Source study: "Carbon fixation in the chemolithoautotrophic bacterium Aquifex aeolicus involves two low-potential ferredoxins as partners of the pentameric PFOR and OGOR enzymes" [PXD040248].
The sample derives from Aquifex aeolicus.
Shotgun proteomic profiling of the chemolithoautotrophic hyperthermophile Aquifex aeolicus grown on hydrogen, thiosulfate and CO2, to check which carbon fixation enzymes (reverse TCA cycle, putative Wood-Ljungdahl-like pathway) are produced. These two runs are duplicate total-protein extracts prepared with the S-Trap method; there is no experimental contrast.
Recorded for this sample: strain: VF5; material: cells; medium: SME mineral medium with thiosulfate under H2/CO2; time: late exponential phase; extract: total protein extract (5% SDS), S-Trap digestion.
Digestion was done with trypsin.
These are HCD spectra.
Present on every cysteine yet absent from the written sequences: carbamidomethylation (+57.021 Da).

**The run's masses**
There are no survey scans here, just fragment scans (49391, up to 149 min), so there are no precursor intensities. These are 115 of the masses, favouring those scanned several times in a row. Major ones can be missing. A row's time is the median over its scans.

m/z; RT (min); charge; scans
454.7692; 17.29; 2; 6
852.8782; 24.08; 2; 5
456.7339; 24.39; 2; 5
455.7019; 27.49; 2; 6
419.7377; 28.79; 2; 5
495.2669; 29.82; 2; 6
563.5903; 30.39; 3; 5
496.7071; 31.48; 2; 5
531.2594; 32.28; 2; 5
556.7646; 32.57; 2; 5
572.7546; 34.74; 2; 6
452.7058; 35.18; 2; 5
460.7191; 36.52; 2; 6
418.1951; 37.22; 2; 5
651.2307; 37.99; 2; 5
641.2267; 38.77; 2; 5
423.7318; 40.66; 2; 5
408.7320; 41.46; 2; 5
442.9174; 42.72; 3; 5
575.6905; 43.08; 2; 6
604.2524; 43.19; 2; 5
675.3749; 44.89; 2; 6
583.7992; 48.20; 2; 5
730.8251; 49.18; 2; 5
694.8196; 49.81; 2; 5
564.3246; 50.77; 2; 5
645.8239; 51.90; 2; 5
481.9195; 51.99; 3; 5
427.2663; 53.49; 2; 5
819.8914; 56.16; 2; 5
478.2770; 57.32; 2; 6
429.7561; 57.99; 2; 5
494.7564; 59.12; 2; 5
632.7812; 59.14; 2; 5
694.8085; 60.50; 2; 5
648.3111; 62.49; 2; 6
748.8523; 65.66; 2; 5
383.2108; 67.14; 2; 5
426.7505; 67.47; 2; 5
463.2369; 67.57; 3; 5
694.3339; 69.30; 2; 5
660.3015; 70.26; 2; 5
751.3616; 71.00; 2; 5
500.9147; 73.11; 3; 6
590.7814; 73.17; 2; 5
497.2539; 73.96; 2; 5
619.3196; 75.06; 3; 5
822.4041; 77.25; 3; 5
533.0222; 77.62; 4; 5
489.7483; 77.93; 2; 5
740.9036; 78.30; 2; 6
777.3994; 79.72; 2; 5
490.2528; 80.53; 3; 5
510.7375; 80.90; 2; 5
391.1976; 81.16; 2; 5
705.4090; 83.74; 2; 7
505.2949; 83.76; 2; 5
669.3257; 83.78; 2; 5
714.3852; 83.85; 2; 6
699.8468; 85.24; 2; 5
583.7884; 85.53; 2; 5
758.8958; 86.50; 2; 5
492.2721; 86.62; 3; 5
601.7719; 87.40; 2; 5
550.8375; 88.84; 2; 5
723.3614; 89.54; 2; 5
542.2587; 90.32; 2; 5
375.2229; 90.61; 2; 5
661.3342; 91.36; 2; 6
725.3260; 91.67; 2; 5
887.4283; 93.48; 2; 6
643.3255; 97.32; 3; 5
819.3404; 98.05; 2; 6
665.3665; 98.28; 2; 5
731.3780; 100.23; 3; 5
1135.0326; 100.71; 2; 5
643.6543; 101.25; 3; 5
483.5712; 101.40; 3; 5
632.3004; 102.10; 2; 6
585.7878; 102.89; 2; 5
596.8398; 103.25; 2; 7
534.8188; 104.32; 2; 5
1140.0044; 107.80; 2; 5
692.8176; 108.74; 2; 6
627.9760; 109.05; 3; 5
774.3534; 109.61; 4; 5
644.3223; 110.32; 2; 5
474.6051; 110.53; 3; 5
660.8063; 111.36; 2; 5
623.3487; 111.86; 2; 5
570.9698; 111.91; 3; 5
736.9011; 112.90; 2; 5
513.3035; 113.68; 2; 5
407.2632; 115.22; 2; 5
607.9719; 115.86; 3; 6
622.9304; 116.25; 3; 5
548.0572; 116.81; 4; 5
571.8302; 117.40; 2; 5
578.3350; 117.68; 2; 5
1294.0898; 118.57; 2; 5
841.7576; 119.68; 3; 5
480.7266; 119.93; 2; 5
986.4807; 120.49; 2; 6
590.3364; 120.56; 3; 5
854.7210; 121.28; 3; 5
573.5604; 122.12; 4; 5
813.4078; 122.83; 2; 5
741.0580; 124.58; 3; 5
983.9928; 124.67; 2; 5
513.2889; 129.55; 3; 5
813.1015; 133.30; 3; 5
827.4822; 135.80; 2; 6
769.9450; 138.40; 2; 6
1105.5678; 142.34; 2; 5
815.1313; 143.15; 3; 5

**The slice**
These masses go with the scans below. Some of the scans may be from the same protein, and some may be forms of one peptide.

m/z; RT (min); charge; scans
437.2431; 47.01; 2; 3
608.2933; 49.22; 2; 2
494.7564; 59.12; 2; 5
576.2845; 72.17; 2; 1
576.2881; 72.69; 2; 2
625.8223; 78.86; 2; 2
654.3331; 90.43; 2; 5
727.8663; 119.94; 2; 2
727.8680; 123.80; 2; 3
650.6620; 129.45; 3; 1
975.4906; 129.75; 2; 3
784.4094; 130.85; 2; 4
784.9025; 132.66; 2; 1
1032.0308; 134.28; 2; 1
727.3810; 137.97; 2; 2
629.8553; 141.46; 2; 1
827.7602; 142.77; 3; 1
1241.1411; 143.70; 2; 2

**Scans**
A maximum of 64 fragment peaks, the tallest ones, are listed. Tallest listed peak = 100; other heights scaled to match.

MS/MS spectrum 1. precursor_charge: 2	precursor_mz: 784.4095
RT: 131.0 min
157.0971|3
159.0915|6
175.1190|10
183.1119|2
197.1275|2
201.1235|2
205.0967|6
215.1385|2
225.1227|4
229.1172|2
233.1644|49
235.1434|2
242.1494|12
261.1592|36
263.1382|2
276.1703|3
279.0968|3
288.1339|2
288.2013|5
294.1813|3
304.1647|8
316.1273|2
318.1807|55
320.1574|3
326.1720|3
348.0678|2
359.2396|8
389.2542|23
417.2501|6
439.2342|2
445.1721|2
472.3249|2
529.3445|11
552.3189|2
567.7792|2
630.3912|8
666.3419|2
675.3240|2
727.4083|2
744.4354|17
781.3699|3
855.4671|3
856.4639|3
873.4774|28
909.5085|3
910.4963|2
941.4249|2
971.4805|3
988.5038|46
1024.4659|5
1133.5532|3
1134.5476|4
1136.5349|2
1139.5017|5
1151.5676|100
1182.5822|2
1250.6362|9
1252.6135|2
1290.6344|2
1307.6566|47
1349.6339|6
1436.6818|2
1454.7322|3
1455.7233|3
First choice: LFGVYDENTGLALR (high, 99%)
From: Alkyl hydroperoxide reductase C (ahpC1, O66779)
Fragment ions: y10 1151.5676, b3 318.1807, a2 233.1644, y12 1307.6566, y9 988.5038, b2 261.1592, y8 873.4774, a4 389.2542, y7 744.4354, int. GLA 242.1494, y5 529.3445, y1 175.1190, y11 1250.6362, int. FGV 304.1647, y6 630.3912, y3 359.2396, int. FG 205.0967, b4 417.2501, y2 288.2013, y10-NH3 1134.5476, int. GV 157.0971, int. GVY 320.1574, y10-H2O 1133.5532, y8-H2O isotope 856.4639, int. YD 279.0968, y13 isotope 1455.7233, y9-NH3 971.4805, y8-H2O 855.4671, y13 1454.7322, int. VY-CO 235.1434, y7-NH3 727.4083, y4 472.3249, y12-NH3 1290.6344, y10-NH3++ 567.7792, int. VY 263.1382

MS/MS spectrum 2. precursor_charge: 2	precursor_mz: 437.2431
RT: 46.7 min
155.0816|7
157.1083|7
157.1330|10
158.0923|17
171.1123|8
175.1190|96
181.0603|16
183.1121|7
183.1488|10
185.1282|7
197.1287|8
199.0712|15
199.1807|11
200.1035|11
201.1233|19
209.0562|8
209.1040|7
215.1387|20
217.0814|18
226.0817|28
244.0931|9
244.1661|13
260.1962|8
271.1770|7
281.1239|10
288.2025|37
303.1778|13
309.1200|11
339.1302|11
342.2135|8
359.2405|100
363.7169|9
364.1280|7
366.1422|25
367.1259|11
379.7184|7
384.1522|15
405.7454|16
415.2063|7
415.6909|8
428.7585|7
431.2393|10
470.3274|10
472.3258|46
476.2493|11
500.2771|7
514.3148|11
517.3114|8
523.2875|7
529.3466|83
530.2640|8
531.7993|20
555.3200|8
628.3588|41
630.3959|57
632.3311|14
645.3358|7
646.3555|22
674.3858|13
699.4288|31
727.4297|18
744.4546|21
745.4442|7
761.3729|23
Against scan 1, this peptide measures about 694.33 Da lighter. Recurring here: scan 1's y1, y2, y3, y4, y5 and y6.
First choice: ENTGLALR (high, 99%)
From: Alkyl hydroperoxide reductase C (ahpC1, O66779)
Fragment ions: y3 359.2405, y1 175.1190, y5 529.3466, y6 630.3959, y4 472.3258, y2 288.2025, b2-H2O 226.0817, y1-NH3 158.0923, b4-H2O 384.1522, int. LA-CO 157.1330, y7-H2O++ 363.7169, b2 244.0931, int. GL 171.1123, y3-NH3 342.2135, y1-H2O 157.1083, y2-NH3 271.1770, int. LA 185.1282

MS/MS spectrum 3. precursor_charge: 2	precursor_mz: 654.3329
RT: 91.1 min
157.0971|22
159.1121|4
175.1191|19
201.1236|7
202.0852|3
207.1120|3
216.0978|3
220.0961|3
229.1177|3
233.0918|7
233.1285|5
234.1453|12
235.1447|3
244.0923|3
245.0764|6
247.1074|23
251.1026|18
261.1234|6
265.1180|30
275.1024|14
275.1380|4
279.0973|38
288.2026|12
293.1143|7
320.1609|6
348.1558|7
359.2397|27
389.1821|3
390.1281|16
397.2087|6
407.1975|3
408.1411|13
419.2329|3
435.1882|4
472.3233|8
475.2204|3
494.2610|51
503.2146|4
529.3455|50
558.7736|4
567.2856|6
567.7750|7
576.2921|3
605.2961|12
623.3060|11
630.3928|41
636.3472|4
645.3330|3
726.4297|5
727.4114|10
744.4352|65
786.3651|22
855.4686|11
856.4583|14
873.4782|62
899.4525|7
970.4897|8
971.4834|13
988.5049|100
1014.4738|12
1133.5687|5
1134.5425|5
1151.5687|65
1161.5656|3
Compared with scan 1, this peptide measures about 260.15 Da lighter. The peaks in common include that scan's y3, y4, y5, y6, y7, y8, y9 and y10. Shifted by that mass: that scan's b4 to 157.0971 (b2 here).
First choice: GVYDENTGLALR (high, 99%)
From: Alkyl hydroperoxide reductase C (ahpC1, O66779)
Fragment ions: y9 988.5049, y7 744.4352, y10 1151.5687, y8 873.4782, y5 529.3455, y6 630.3928, int. YD 279.0973, y3 359.2397, b2 157.0971, y1 175.1191, int. YD-CO 251.1026, int. YDE-H2O 390.1281, y8-NH3 856.4583, y9-NH3 971.4834, int. YDE 408.1411, y2 288.2026, y8-H2O 855.4686, y7-NH3 727.4114, y4 472.3233, y9-H2O 970.4897, y10-NH3++ 567.7750, b3 320.1609, y10-H2O++ 567.2856, int. DE 245.0764, y7-H2O 726.4297, y10-NH3 1134.5425, b4 435.1882, precursor-H2O++ 645.3330, y10++ 576.2921, int. EN 244.0923, int. NT 216.0978

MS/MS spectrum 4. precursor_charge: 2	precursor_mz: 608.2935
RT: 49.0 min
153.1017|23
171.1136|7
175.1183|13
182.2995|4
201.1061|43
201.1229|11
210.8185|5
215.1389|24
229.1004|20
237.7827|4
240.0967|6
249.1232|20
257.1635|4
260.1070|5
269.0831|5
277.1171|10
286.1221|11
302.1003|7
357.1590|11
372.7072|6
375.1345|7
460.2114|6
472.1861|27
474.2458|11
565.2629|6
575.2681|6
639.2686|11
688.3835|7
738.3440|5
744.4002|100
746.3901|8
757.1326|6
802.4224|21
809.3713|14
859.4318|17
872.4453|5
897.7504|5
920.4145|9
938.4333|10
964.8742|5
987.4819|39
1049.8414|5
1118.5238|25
First choice: PMGADPTGQVSR (high, 99%)
From: Alkyl hydroperoxide reductase C (ahpC1, O66779)
Fragment ions: y7 744.4002, a2 201.1061, y10 987.4819, b5 472.1861, y11 1118.5238, b2 229.1004, y8 859.4318, y1 175.1183, b3 286.1221, b4 357.1590, int. MGAD 375.1345, y7++ 372.7072, int. MGA 260.1070

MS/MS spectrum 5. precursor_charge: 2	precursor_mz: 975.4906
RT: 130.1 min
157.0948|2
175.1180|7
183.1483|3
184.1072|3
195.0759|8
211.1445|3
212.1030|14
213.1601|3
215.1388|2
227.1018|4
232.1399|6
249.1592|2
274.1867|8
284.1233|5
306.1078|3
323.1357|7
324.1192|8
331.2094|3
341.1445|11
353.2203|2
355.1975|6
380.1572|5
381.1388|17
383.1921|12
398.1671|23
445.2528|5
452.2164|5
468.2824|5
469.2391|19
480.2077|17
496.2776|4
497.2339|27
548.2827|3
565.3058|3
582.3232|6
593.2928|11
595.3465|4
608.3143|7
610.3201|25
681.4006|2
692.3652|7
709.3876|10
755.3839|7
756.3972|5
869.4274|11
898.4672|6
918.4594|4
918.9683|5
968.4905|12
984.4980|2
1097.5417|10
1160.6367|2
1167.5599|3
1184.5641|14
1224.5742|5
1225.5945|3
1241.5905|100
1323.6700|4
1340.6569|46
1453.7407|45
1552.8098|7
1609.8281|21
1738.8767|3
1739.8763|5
First choice: NPEGVLVGSEVNFYNVGR (high, 99%)
From: Alkyl hydroperoxide reductase C (ahpC1, O66779)
Fragment ions: y11 1241.5905, y12 1340.6569, y13 1453.7407, b5 497.2339, b6 610.3201, b4 398.1671, y15 1609.8281, a5 469.2391, b5-NH3 480.2077, b4-NH3 381.1388, b2 212.1030, y10 1184.5641, int. PEGV 383.1921, y8 968.4905, y7 869.4274, b6-NH3 593.2928, b3 341.1445, y9 1097.5417, b7 709.3876, b3-NH3 324.1192, b2-NH3 195.0759, y6 755.3839, b7-NH3 692.3652, b3-H2O 323.1357, y14 1552.8098, y5 608.3143, y1 175.1180, a6 582.3232, y2 232.1399, int. PEG 284.1233, y11-NH3 1224.5742, y17++ isotope 918.9683, b4-H2O 380.1572, y4 445.2528, y16 isotope 1739.8763, int. PE 227.1018, int. PEGVL 496.2776, y17++ 918.4594, int. PEGVLV 595.3465, y3 331.2094, a2 184.1072, int. VL 213.1601, y16 1738.8767

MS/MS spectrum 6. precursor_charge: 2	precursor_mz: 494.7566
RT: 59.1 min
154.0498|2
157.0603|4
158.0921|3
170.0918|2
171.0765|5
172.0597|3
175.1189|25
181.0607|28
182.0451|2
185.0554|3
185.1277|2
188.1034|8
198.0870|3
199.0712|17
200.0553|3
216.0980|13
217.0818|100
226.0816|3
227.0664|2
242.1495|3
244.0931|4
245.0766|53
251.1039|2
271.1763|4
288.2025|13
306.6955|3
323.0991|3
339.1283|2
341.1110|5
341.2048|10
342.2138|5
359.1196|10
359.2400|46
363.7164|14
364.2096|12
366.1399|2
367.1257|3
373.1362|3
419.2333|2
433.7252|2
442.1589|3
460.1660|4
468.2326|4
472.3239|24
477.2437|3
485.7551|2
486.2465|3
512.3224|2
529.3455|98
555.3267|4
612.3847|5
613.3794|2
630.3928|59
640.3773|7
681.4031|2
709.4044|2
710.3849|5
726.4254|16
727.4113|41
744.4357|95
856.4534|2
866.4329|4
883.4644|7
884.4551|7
Against scan 2, the neutral mass is about 115.03 Da heavier. Recurring here: scan 2's y1, y2, y3, y4, y5 and y6. Shifted by that mass: that scan's b2 to 359.1196 (b3 here).
First choice: DENTGLALR (high, 99%)
From: Alkyl hydroperoxide reductase C (ahpC1, O66779)
Fragment ions: a2 217.0818, y5 529.3455, y7 744.4357, y6 630.3928, b2 245.0766, y3 359.2400, y7-NH3 727.4113, y1 175.1189, y4 472.3239, y7-H2O 726.4254, y7-H2O++ 363.7164, int. NT 216.0980, y2 288.2025, y7-NH3++ 364.2096, b3 359.1196, int. NT-CO 188.1034, y6-H2O 612.3847, b3-H2O 341.1110, y3-NH3 342.2138, b4 460.1660, int. EN 244.0931, y2-NH3 271.1763, y1-NH3 158.0921, b4-H2O 442.1589, precursor-NH3++ 486.2465, int. GLA 242.1495, int. EN-H2O 226.0816, int. NT-H2O 198.0870, y6-H2O++ 306.6955, y8-NH3 856.4534, b2-H2O 227.0664, int. LA 185.1277, y5-NH3 512.3224, precursor-H2O++ 485.7551

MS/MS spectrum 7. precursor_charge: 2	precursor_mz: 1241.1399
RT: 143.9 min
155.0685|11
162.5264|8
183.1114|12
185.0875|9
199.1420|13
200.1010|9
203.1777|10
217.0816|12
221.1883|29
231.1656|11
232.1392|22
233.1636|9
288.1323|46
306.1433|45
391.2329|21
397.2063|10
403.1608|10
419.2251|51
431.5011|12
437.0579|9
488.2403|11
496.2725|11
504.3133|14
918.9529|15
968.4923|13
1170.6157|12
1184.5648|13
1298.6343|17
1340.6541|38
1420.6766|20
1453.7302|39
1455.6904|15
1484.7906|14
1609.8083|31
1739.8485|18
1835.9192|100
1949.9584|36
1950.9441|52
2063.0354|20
Compared with scan 5, this peptide measures about 531.30 Da heavier. The peaks in common include that scan's y2, y8, y10, y12 and y13.
First choice: GTFIINPEGVLVGSEVNFYNVGR (fairly high, 90%)
From: Alkyl hydroperoxide reductase C (ahpC1, O66779)
Fragment ions: y17 1835.9192, b4 419.2251, b3-H2O 288.1323, b3 306.1433, y13 1453.7302, y12 1340.6541, y18 1949.9584, y2 232.1392, a4 391.2329, y19 2063.0354, y8 968.4923, y10 1184.5648, int. SE 217.0816, int. PEGVL 496.2725

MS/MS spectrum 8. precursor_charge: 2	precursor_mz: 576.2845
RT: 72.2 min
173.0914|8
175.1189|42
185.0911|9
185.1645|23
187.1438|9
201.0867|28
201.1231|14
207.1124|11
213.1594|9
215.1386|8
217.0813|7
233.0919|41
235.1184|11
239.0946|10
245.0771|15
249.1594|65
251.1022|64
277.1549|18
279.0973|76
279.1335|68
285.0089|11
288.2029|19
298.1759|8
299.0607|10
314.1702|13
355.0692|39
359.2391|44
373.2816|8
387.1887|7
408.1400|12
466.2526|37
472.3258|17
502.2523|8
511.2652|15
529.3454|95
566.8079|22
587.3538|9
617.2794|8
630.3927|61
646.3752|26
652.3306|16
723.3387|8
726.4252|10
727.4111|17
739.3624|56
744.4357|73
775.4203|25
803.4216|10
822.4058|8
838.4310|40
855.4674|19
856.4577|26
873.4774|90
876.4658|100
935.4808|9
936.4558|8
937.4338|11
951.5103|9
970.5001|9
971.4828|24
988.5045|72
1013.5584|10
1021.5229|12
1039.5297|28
Relative to scan 3, the neutral mass is about 156.10 Da lighter. Shared peaks include that scan's y2, y3, y4, y5, y6, y7, y8 and y9. Moved by the same mass: scan 3's b4 to 279.0973 (b2 here).
First choice: YDENTGLALR (fairly high, 90%)
From: Alkyl hydroperoxide reductase C (ahpC1, O66779)
Fragment ions: y5 529.3454, y8 873.4774, b2 279.0973, y7 744.4357, y9 988.5045, a2 251.1022, y6 630.3927, y3 359.2391, y1 175.1189, y8-NH3 856.4577, y9-NH3 971.4828, y8-H2O 855.4674, y2 288.2029, y4 472.3258, y7-NH3 727.4111, int. DE 245.0771, b3 408.1400, y7-H2O 726.4252, y9-H2O 970.5001, int. DE-CO 217.0813

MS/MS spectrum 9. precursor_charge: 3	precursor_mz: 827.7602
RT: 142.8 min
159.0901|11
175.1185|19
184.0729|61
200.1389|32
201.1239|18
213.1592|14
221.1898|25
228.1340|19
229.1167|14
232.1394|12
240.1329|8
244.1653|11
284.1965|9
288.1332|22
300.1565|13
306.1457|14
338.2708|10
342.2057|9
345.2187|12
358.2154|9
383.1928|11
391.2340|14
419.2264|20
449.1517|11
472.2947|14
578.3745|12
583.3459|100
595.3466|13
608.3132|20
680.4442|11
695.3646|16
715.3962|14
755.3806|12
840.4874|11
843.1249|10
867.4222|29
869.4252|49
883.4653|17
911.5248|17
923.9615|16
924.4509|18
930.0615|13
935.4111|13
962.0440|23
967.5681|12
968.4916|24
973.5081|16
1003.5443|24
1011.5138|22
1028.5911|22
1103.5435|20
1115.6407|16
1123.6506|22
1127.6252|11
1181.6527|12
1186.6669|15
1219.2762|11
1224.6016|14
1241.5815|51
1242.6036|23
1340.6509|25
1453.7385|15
Same neutral mass as scan 7, at another charge. The peaks in common include scan 7's b3, b4, y2, y8, y12 and y13.
First choice: GTFIINPEGVLVGSEVNFYNVGR (high, 99%)
From: Alkyl hydroperoxide reductase C (ahpC1, O66779)
Fragment ions: y11 1241.5815, y7 869.4252, y12 1340.6509, y8 968.4916, b3-H2O 288.1332, b10-NH3 1011.5138, y5 608.3132, b4 419.2264, y1 175.1185, y13 1453.7385, a4 391.2340, b3 306.1457, int. PEGVLV 595.3466, y6 755.3806, y2 232.1394, int. PEGV 383.1928

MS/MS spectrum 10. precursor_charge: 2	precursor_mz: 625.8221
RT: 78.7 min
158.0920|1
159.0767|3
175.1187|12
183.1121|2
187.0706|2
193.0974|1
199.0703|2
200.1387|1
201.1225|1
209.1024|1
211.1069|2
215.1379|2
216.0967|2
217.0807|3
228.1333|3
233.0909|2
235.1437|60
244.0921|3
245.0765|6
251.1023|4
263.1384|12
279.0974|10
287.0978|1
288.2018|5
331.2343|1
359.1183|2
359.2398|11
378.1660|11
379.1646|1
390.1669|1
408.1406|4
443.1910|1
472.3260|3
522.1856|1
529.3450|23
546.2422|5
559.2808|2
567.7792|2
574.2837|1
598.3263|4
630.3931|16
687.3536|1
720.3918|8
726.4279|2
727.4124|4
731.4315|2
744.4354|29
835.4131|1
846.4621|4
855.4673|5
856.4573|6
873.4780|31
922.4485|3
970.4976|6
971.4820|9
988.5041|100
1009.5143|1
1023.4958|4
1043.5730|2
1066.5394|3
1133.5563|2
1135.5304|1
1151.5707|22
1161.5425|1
Against scan 3, the neutral mass is about 57.02 Da lighter. Recurring here: scan 3's y3, y4, y5, y6, y7, y8, y9 and y10. Shifted by that mass: scan 3's b3 to 263.1384 (b2 here), b4 to 378.1660 (b3 here).
First choice: VYDENTGLALR (high, 99%)
From: Alkyl hydroperoxide reductase C (ahpC1, O66779)
Fragment ions: y9 988.5041, a2 235.1437, y8 873.4780, y7 744.4354, y5 529.3450, y10 1151.5707, y6 630.3931, b2 263.1384, y1 175.1187, y3 359.2398, b3 378.1660, int. YD 279.0974, y9-NH3 971.4820, int. DE 245.0765, y8-NH3 856.4573, y9-H2O 970.4976, y8-H2O 855.4673, y2 288.2018, y7-NH3 727.4124, int. YDE 408.1406, int. YD-CO 251.1023, int. TG 159.0767, int. EN 244.0921, y4 472.3260, int. DE-CO 217.0807, int. DEN 359.1183, y10-H2O 1133.5563, int. NT 216.0967, y10-NH3++ 567.7792, y7-H2O 726.4279, y1-NH3 158.0920, int. YDEN 522.1856

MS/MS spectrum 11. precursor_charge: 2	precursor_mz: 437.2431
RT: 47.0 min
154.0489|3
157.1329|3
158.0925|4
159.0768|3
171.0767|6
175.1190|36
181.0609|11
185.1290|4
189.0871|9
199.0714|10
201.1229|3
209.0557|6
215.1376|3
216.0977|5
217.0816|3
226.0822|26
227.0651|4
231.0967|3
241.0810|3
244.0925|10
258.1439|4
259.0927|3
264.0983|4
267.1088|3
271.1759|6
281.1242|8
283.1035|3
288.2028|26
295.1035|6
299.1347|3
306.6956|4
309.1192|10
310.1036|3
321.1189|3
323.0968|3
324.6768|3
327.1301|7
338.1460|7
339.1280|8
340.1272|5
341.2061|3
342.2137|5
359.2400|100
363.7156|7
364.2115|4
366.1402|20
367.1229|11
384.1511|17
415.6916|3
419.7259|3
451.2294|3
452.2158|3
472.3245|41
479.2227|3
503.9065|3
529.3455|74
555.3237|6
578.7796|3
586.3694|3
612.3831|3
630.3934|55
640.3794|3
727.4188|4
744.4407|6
Same precursor as scan 2 and at about the same time. The peaks in common include scan 2's b2, y1, y2, y3, y4, y5 and y6.
First choice: ENTGLALR (high, 99%)
From: Alkyl hydroperoxide reductase C (ahpC1, O66779)
Fragment ions: y3 359.2400, y5 529.3455, y6 630.3934, y4 472.3245, y1 175.1190, y2 288.2028, b2-H2O 226.0822, b4-H2O 384.1511, b2 244.0925, b3-H2O 327.1301, y7-H2O++ 363.7156, y2-NH3 271.1759, y7 744.4407, a2 216.0977, y3-NH3 342.2137, y6-H2O++ 306.6956, y1-NH3 158.0925, b2-NH3 227.0651, int. LA 185.1290, y7-NH3++ 364.2115, int. TG 159.0768, y6-H2O 612.3831, int. LA-CO 157.1329

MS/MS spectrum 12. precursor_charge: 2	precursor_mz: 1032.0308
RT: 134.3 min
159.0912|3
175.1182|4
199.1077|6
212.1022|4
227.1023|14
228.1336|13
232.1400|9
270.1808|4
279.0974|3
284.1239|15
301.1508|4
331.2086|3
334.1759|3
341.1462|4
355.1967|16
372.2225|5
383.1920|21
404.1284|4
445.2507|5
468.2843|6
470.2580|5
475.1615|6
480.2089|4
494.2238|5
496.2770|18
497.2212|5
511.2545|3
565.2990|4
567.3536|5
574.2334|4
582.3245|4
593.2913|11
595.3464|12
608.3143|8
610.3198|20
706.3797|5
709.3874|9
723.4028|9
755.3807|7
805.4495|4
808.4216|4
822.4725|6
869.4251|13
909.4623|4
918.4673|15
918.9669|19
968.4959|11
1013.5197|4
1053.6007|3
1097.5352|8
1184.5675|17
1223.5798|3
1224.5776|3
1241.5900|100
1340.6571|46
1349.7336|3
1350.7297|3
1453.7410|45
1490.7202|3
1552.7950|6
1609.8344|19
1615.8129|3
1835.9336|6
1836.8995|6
Against scan 5, this peptide measures about 113.08 Da heavier. The peaks in common include that scan's y8, y9, y10, y11, y12, y13, y15 and y17++. Moved by the same mass: that scan's b4 to 511.2545 (b5 here), b5 to 610.3198 (b6 here), b6 to 723.4028 (b7 here), b7 to 822.4725 (b8 here).
First choice: INPEGVLVGSEVNFYNVGR (high, 99%)
From: Alkyl hydroperoxide reductase C (ahpC1, O66779)
Fragment ions: y11 1241.5900, y12 1340.6571, y13 1453.7410, int. PEGV 383.1920, b6 610.3198, y17++ isotope 918.9669, y15 1609.8344, int. PEGVL 496.2770, y10 1184.5675, int. PEG 284.1239, y17++ 918.4673, int. PE 227.1023, y7 869.4251, b2 228.1336, int. PEGVLV 595.3464, y8 968.4959, b6-NH3 593.2913, y2 232.1400, b7 723.4028, y9 1097.5352, y5 608.3143, y6 755.3807, int. PE-CO 199.1077, y17 1835.9336, b8 822.4725, y4 445.2507, b7-NH3 706.3797, b5-NH3 494.2238, int. NPE 341.1462, a6 582.3245, int. NP 212.1022, int. GVL 270.1808, y17-H2O++ 909.4623, b8-NH3 805.4495, y1 175.1182, b5 511.2545, y3 331.2086, y11-H2O isotope 1224.5776, y11-H2O 1223.5798

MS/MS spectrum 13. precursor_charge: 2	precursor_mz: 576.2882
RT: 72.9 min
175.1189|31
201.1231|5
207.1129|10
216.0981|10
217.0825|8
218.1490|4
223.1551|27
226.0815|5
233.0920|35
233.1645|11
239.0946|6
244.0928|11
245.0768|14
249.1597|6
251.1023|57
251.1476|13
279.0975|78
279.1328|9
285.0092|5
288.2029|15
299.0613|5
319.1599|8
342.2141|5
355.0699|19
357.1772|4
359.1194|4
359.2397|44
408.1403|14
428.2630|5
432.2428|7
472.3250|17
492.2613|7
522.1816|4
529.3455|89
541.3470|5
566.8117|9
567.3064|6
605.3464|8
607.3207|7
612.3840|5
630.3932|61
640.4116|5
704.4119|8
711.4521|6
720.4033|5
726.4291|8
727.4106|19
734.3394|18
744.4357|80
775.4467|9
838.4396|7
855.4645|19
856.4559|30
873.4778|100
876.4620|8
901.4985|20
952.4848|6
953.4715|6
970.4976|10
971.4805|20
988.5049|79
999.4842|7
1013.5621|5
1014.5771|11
The same precursor as scan 8. The peaks in common include that scan's y2, y3, y4, y5, y6, y7, y8 and y9.
First choice: YDENTGLALR (high, 99%)
From: Alkyl hydroperoxide reductase C (ahpC1, O66779)
Fragment ions: y8 873.4778, y5 529.3455, y7 744.4357, y9 988.5049, b2 279.0975, y6 630.3932, a2 251.1023, y3 359.2397, y1 175.1189, y8-NH3 856.4559, y9-NH3 971.4805, y7-NH3 727.4106, y8-H2O 855.4645, y4 472.3250, y2 288.2029, int. DE 245.0768, b3 408.1403, int. EN 244.0928, y9-H2O 970.4976, int. NT 216.0981, int. DE-CO 217.0825, y7-H2O 726.4291, y6-H2O 612.3840, int. EN-H2O 226.0815, y3-NH3 342.2141, int. DEN 359.1194, b4 522.1816

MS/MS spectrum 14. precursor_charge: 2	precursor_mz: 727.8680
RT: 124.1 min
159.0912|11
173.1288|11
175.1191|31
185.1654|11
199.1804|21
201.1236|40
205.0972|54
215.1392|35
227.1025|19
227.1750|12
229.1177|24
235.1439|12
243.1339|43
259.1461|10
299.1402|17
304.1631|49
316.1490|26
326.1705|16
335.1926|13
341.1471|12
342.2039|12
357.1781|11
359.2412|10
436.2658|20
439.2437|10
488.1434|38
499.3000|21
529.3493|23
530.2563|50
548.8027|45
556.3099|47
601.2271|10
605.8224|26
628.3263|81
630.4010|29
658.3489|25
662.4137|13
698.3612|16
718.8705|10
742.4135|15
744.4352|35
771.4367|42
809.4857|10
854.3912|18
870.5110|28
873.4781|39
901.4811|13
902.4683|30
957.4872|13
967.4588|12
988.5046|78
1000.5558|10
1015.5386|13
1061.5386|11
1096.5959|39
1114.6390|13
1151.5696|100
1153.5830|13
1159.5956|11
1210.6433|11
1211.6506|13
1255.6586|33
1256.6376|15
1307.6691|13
Against scan 1, this peptide measures about 113.08 Da lighter. Recurring here: that scan's y3, y5, y6, y7, y8, y9, y10 and y12. Shifted by that mass: scan 1's b3 to 205.0972 (b2 here), b4 to 304.1631 (b3 here).
First choice: FGVYDENTGLALR (high, 99%)
From: Alkyl hydroperoxide reductase C (ahpC1, O66779)
Fragment ions: y10 1151.5696, y9 988.5046, b2 205.0972, b3 304.1631, y8 873.4781, y7 744.4352, y1 175.1191, y6 630.4010, y5 529.3493, y12 1307.6691, precursor-H2O++ 718.8705, y3 359.2412

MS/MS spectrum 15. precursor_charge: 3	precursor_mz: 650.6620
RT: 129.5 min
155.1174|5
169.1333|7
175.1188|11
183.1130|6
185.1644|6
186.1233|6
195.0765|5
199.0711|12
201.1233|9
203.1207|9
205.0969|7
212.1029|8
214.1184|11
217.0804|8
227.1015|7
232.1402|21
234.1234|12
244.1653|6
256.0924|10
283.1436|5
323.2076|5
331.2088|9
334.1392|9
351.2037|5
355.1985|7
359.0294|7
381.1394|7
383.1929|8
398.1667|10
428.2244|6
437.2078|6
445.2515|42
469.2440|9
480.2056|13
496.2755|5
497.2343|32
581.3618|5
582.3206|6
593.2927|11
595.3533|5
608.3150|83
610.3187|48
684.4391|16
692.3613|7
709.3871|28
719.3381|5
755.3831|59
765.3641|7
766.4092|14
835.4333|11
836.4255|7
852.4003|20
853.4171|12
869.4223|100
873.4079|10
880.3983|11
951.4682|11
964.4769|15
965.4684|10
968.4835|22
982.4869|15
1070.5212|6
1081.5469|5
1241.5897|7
Same neutral mass as scan 5, in a different charge state. Shared peaks include scan 5's y1, y2, y3, y4, y5, y6, y7 and y11.
First choice: NPEGVLVGSEVNFYNVGR (high, 99%)
From: Alkyl hydroperoxide reductase C (ahpC1, O66779)
Fragment ions: y7 869.4223, y5 608.3150, y6 755.3831, b6 610.3187, y4 445.2515, b5 497.2343, b7 709.3871, y2 232.1402, y7-NH3 852.4003, b10-H2O 964.4769, b10 982.4869, b8 766.4092, b5-NH3 480.2056, int. SE-H2O 199.0711, b9-H2O 835.4333, y8-NH3 951.4682, b6-NH3 593.2927, int. VN 214.1184, y1 175.1188, b4 398.1667, y3 331.2088, a5 469.2440, int. SE 217.0804, b2 212.1029, int. PEGV 383.1929, y11 1241.5897, b7-NH3 692.3613, int. PE 227.1015, b4-NH3 381.1394, a6 582.3206, int. VN-CO 186.1233, y4-NH3 428.2244, b11 1081.5469, int. PEGVL 496.2755, b2-NH3 195.0765

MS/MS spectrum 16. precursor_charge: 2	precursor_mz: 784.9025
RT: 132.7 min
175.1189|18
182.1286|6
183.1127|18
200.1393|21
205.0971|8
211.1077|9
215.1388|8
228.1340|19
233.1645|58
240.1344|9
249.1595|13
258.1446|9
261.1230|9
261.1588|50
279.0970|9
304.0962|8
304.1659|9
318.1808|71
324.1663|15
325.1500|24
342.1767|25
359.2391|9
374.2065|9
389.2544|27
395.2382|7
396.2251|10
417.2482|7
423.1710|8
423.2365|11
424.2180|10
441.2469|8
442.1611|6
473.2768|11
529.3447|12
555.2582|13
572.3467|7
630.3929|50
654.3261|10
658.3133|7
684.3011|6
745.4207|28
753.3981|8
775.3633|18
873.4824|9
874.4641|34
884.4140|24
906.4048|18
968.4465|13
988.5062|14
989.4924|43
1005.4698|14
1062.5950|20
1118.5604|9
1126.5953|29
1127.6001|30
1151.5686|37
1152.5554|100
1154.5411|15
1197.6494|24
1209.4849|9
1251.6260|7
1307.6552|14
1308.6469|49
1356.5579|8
Against scan 1, the neutral mass is about 0.99 Da heavier. Shared peaks include that scan's b2, b3, b4, y1, y3, y5 and y6. Shifted by that mass: that scan's y7 to 745.4207, y8 to 874.4641, y9 to 989.4924, y10 to 1152.5554, y11 to 1251.6260.
First choice: LFGVYDEN(+0.98)TGLALR (high, 99%)
From: Alkyl hydroperoxide reductase C (ahpC1, O66779)
Fragment ions: y10 1152.5554, b3 318.1808, a2 233.1645, y6 630.3929, b2 261.1588, y12 1308.6469, y9 989.4924, y8 874.4641, y7 745.4207, a4 389.2544, y1 175.1189, y5 529.3447, int. FGV 304.1659, y3 359.2391, int. YD 279.0970, int. FG 205.0971, y11 1251.6260, b4 417.2482

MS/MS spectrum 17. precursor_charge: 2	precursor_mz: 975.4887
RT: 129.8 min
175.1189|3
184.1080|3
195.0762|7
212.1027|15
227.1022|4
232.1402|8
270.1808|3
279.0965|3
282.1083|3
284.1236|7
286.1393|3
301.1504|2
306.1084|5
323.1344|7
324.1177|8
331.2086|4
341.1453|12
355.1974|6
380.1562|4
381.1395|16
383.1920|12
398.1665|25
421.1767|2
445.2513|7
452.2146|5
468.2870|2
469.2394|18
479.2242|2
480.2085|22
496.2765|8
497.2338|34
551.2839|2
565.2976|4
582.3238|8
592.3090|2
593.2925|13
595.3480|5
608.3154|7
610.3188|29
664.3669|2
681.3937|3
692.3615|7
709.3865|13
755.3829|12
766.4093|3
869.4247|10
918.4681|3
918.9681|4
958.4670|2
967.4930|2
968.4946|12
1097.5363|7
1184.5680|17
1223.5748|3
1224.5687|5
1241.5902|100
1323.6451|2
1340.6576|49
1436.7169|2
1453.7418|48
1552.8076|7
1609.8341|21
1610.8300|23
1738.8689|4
The same neutral mass as scan 15, at another charge and at about the same time. Recurring here: scan 15's y1, y2, y3, y4, y5, y6, y7 and y11.
First choice: NPEGVLVGSEVNFYNVGR (high, 99%)
From: Alkyl hydroperoxide reductase C (ahpC1, O66779)
Fragment ions: y11 1241.5902, y12 1340.6576, y13 1453.7418, b5 497.2338, b6 610.3188, b4 398.1665, y15 isotope 1610.8300, b5-NH3 480.2085, y15 1609.8341, a5 469.2394, y10 1184.5680, b4-NH3 381.1395, b2 212.1027, b7 709.3865, b6-NH3 593.2925, y6 755.3829, int. PEGV 383.1920, y8 968.4946, b3 341.1453, y7 869.4247, b3-NH3 324.1177, y2 232.1402, a6 582.3238, int. PEGVL 496.2765, y4 445.2513, b2-NH3 195.0762, y9 1097.5363, y14 1552.8076, int. PEG 284.1236, y5 608.3154, b7-NH3 692.3615, b3-H2O 323.1344, int. PEGVLV 595.3480, y11-NH3 1224.5687, int. PE 227.1022, y3 331.2086, y16 1738.8689, b4-H2O 380.1562, y17++ isotope 918.9681, a2 184.1080, int. EGV 286.1393, a7 681.3937, y1 175.1189, y11-H2O 1223.5748, y17++ 918.4681, int. GVL 270.1808, b8 766.4093, b5-H2O 479.2242, y13-NH3 1436.7169, b6-H2O 592.3090

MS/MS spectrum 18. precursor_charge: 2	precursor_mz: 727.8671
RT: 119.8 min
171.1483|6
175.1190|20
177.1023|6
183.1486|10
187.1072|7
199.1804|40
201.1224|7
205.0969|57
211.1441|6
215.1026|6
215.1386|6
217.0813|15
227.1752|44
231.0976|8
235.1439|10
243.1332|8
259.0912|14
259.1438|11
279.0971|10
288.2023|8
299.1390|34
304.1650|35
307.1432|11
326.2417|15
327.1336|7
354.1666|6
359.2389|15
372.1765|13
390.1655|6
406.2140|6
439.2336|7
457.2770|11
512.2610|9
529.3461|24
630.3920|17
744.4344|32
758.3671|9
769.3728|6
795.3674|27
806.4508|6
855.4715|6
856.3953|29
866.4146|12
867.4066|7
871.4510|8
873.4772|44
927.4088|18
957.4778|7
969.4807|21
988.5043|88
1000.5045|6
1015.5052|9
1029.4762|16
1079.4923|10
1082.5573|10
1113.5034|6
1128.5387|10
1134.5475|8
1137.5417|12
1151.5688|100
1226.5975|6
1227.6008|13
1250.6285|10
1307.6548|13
The same precursor as scan 14, but 4 min earlier. Recurring here: scan 14's y3, y5, y6, y7, y8, y9, y10 and y12.
First choice: FGVYDENTGLALR (high, 99%)
From: Alkyl hydroperoxide reductase C (ahpC1, O66779)
Fragment ions: y10 1151.5688, y9 988.5043, b2 205.0969, y8 873.4772, b3 304.1650, y7 744.4344, y5 529.3461, y1 175.1190, y6 630.3920, y3 359.2389, y12 1307.6548, int. YD 279.0971, y11 1250.6285, y2 288.2023, y10-NH3 1134.5475, a2 177.1023, y8-H2O 855.4715

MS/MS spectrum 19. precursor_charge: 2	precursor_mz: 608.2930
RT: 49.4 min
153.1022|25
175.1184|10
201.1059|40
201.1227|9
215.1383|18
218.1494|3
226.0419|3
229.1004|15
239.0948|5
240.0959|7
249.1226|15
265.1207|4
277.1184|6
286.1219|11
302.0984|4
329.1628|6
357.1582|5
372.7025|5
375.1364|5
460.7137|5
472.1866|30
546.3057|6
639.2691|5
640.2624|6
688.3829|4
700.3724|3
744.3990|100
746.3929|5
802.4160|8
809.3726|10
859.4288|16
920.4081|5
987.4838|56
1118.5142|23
The same precursor as scan 4 and at about the same time. The peaks in common include that scan's b4, b5, y1, y7, y7++, y8, y10 and y11.
First choice: PMGADPTGQVSR (high, 99%)
From: Alkyl hydroperoxide reductase C (ahpC1, O66779)
Fragment ions: y7 744.3990, y10 987.4838, a2 201.1059, b5 472.1866, y11 1118.5142, y8 859.4288, b2 229.1004, b3 286.1219, y1 175.1184, y5 546.3057, a4 329.1628, b4 357.1582, y7++ 372.7025

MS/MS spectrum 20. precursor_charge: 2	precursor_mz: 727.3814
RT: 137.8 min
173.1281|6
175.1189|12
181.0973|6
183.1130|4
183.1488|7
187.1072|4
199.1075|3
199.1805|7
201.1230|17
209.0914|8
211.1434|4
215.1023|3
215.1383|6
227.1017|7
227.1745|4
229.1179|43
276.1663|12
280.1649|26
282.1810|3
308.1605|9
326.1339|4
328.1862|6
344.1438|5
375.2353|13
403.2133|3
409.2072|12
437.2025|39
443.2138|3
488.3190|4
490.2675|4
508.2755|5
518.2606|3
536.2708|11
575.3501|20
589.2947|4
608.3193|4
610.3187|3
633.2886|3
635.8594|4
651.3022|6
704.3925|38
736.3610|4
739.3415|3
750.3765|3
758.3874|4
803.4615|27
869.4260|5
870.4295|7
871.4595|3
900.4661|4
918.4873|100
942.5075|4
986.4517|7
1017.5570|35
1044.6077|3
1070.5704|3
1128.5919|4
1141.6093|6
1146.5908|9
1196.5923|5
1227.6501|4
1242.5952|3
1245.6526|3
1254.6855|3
First choice: not identified

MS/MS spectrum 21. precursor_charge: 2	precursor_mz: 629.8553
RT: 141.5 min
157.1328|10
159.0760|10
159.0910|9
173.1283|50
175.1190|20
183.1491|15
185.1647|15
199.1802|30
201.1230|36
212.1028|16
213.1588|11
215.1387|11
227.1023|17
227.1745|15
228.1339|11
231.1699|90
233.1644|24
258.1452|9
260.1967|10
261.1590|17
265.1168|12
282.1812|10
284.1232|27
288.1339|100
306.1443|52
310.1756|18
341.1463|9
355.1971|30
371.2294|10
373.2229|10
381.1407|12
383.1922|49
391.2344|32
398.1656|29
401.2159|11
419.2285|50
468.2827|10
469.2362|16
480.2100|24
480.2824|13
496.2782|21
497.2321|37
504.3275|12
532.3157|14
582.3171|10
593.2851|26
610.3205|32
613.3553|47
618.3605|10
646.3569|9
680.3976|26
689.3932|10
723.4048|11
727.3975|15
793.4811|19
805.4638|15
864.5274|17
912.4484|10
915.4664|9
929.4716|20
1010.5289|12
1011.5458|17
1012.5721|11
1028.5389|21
Against scan 9, the neutral mass is about 1222.56 Da lighter. Recurring here: scan 9's b3 and b4. Shifted by that mass: that scan's y13 to 231.1699 (y2 here).
First choice: GTFIINPEGVLV (high, 99%)
From: Alkyl hydroperoxide reductase C (ahpC1, O66779)
Fragment ions: b3-H2O 288.1339, y2 231.1699, b3 306.1443, b4 419.2285, int. PEGV 383.1922, y6 613.3553, a4 391.2344, int. NPEG 398.1656, int. PEG 284.1232, int. PEGVL 496.2782, b10 1028.5389, b9 929.4716, y7 727.3975, b5 532.3157, b10-H2O 1010.5289, b4-H2O 401.2159, y2-H2O 213.1588, b2 159.0760, b9-NH3 912.4484, a6 618.3605, b6 646.3569, int. NPE 341.1463

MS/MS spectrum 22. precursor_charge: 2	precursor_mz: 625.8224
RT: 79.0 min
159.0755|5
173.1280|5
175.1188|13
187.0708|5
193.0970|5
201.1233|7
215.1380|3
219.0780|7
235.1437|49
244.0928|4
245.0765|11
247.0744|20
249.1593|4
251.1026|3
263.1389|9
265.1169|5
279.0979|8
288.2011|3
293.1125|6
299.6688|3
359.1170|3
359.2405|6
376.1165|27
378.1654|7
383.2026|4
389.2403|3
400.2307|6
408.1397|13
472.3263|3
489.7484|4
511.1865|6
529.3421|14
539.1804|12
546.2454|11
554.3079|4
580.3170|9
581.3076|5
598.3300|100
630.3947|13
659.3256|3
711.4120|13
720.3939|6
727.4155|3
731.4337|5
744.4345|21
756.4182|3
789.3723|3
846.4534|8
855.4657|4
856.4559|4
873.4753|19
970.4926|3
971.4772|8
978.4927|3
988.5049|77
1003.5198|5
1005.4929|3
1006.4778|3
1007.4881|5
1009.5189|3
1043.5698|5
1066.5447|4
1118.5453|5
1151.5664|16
Same precursor as scan 10 and at about the same time. Shared peaks include that scan's y3, y4, y5, y6, y7, y8, y9 and y10.
First choice: VYDENTGLALR (high, 99%)
From: Alkyl hydroperoxide reductase C (ahpC1, O66779)
Fragment ions: y9 988.5049, a2 235.1437, y7 744.4345, y8 873.4753, y10 1151.5664, y5 529.3421, y1 175.1188, y6 630.3947, int. YDE 408.1397, int. DE 245.0765, b2 263.1389, y9-NH3 971.4772, int. YD 279.0979, b3 378.1654, y3 359.2405, int. TG 159.0755, y8-H2O 855.4657, y8-NH3 856.4559, int. EN 244.0928, y7-NH3 727.4155, y9-H2O 970.4926, int. YD-CO 251.1026, y4 472.3263, int. DEN 359.1170, y2 288.2011

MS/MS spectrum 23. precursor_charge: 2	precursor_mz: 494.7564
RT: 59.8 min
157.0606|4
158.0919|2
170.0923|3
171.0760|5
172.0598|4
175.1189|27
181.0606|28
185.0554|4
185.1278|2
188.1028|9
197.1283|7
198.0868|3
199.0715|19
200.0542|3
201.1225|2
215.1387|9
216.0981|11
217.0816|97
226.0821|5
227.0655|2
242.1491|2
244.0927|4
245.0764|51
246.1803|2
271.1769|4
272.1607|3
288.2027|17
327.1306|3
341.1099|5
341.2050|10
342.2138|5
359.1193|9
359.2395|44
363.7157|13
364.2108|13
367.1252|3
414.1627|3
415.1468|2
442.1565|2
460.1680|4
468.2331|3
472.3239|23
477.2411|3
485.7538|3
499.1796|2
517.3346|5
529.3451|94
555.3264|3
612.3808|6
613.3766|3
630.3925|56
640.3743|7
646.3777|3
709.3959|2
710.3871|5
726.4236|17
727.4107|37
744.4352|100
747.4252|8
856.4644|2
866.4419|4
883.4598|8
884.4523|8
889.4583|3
Same precursor as scan 6. Shared peaks include that scan's b4, y1, y2, y3, y4, y5, y6 and y7.
First choice: DENTGLALR (high, 99%)
From: Alkyl hydroperoxide reductase C (ahpC1, O66779)
Fragment ions: y7 744.4352, a2 217.0816, y5 529.3451, y6 630.3925, b2 245.0764, y3 359.2395, y7-NH3 727.4107, y1 175.1189, y4 472.3239, y7-H2O 726.4236, y2 288.2027, y7-H2O++ 363.7157, y7-NH3++ 364.2108, int. NT 216.0981, b3 359.1193, int. NT-CO 188.1028, y6-H2O 612.3808, b3-H2O 341.1099, int. EN-H2O 226.0821, y3-NH3 342.2138, int. EN 244.0927, y2-NH3 271.1769, b4 460.1680, precursor-H2O++ 485.7538, int. NT-H2O 198.0868, int. TGL 272.1607, int. GLA 242.1491, b2-H2O 227.0655, y1-NH3 158.0919, b4-H2O 442.1565, b5-H2O 499.1796, int. LA 185.1278

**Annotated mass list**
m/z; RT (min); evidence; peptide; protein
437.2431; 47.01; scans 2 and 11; ENTGLALR; ahpC1
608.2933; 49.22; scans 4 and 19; PMGADPTGQVSR; ahpC1
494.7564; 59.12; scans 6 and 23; DENTGLALR; ahpC1
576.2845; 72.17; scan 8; YDENTGLALR; ahpC1
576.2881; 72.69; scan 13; YDENTGLALR; ahpC1
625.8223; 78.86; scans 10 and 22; VYDENTGLALR; ahpC1
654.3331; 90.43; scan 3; GVYDENTGLALR; ahpC1
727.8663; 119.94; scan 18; FGVYDENTGLALR; ahpC1
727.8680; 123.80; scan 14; FGVYDENTGLALR; ahpC1
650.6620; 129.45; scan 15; NPEGVLVGSEVNFYNVGR; ahpC1
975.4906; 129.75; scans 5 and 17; NPEGVLVGSEVNFYNVGR; ahpC1
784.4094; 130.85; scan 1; LFGVYDENTGLALR; ahpC1
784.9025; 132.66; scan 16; LFGVYDEN(+0.98)TGLALR; ahpC1
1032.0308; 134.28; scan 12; INPEGVLVGSEVNFYNVGR; ahpC1
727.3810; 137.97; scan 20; no label; -
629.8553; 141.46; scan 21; GTFIINPEGVLV; ahpC1
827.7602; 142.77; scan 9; GTFIINPEGVLVGSEVNFYNVGR; ahpC1
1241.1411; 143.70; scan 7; GTFIINPEGVLVGSEVNFYNVGR; ahpC1

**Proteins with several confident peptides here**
- Scans 1, 2, 3, 4, 5, 6, 7, 8, 9, 10, 11, 12, 13, 14, 15, 16, 17, 18, 19, 21, 22 and 23: 12 peptides of Alkyl hydroperoxide reductase C (ahpC1, O66779). These scans cover residues 113-161 of its 211 residues.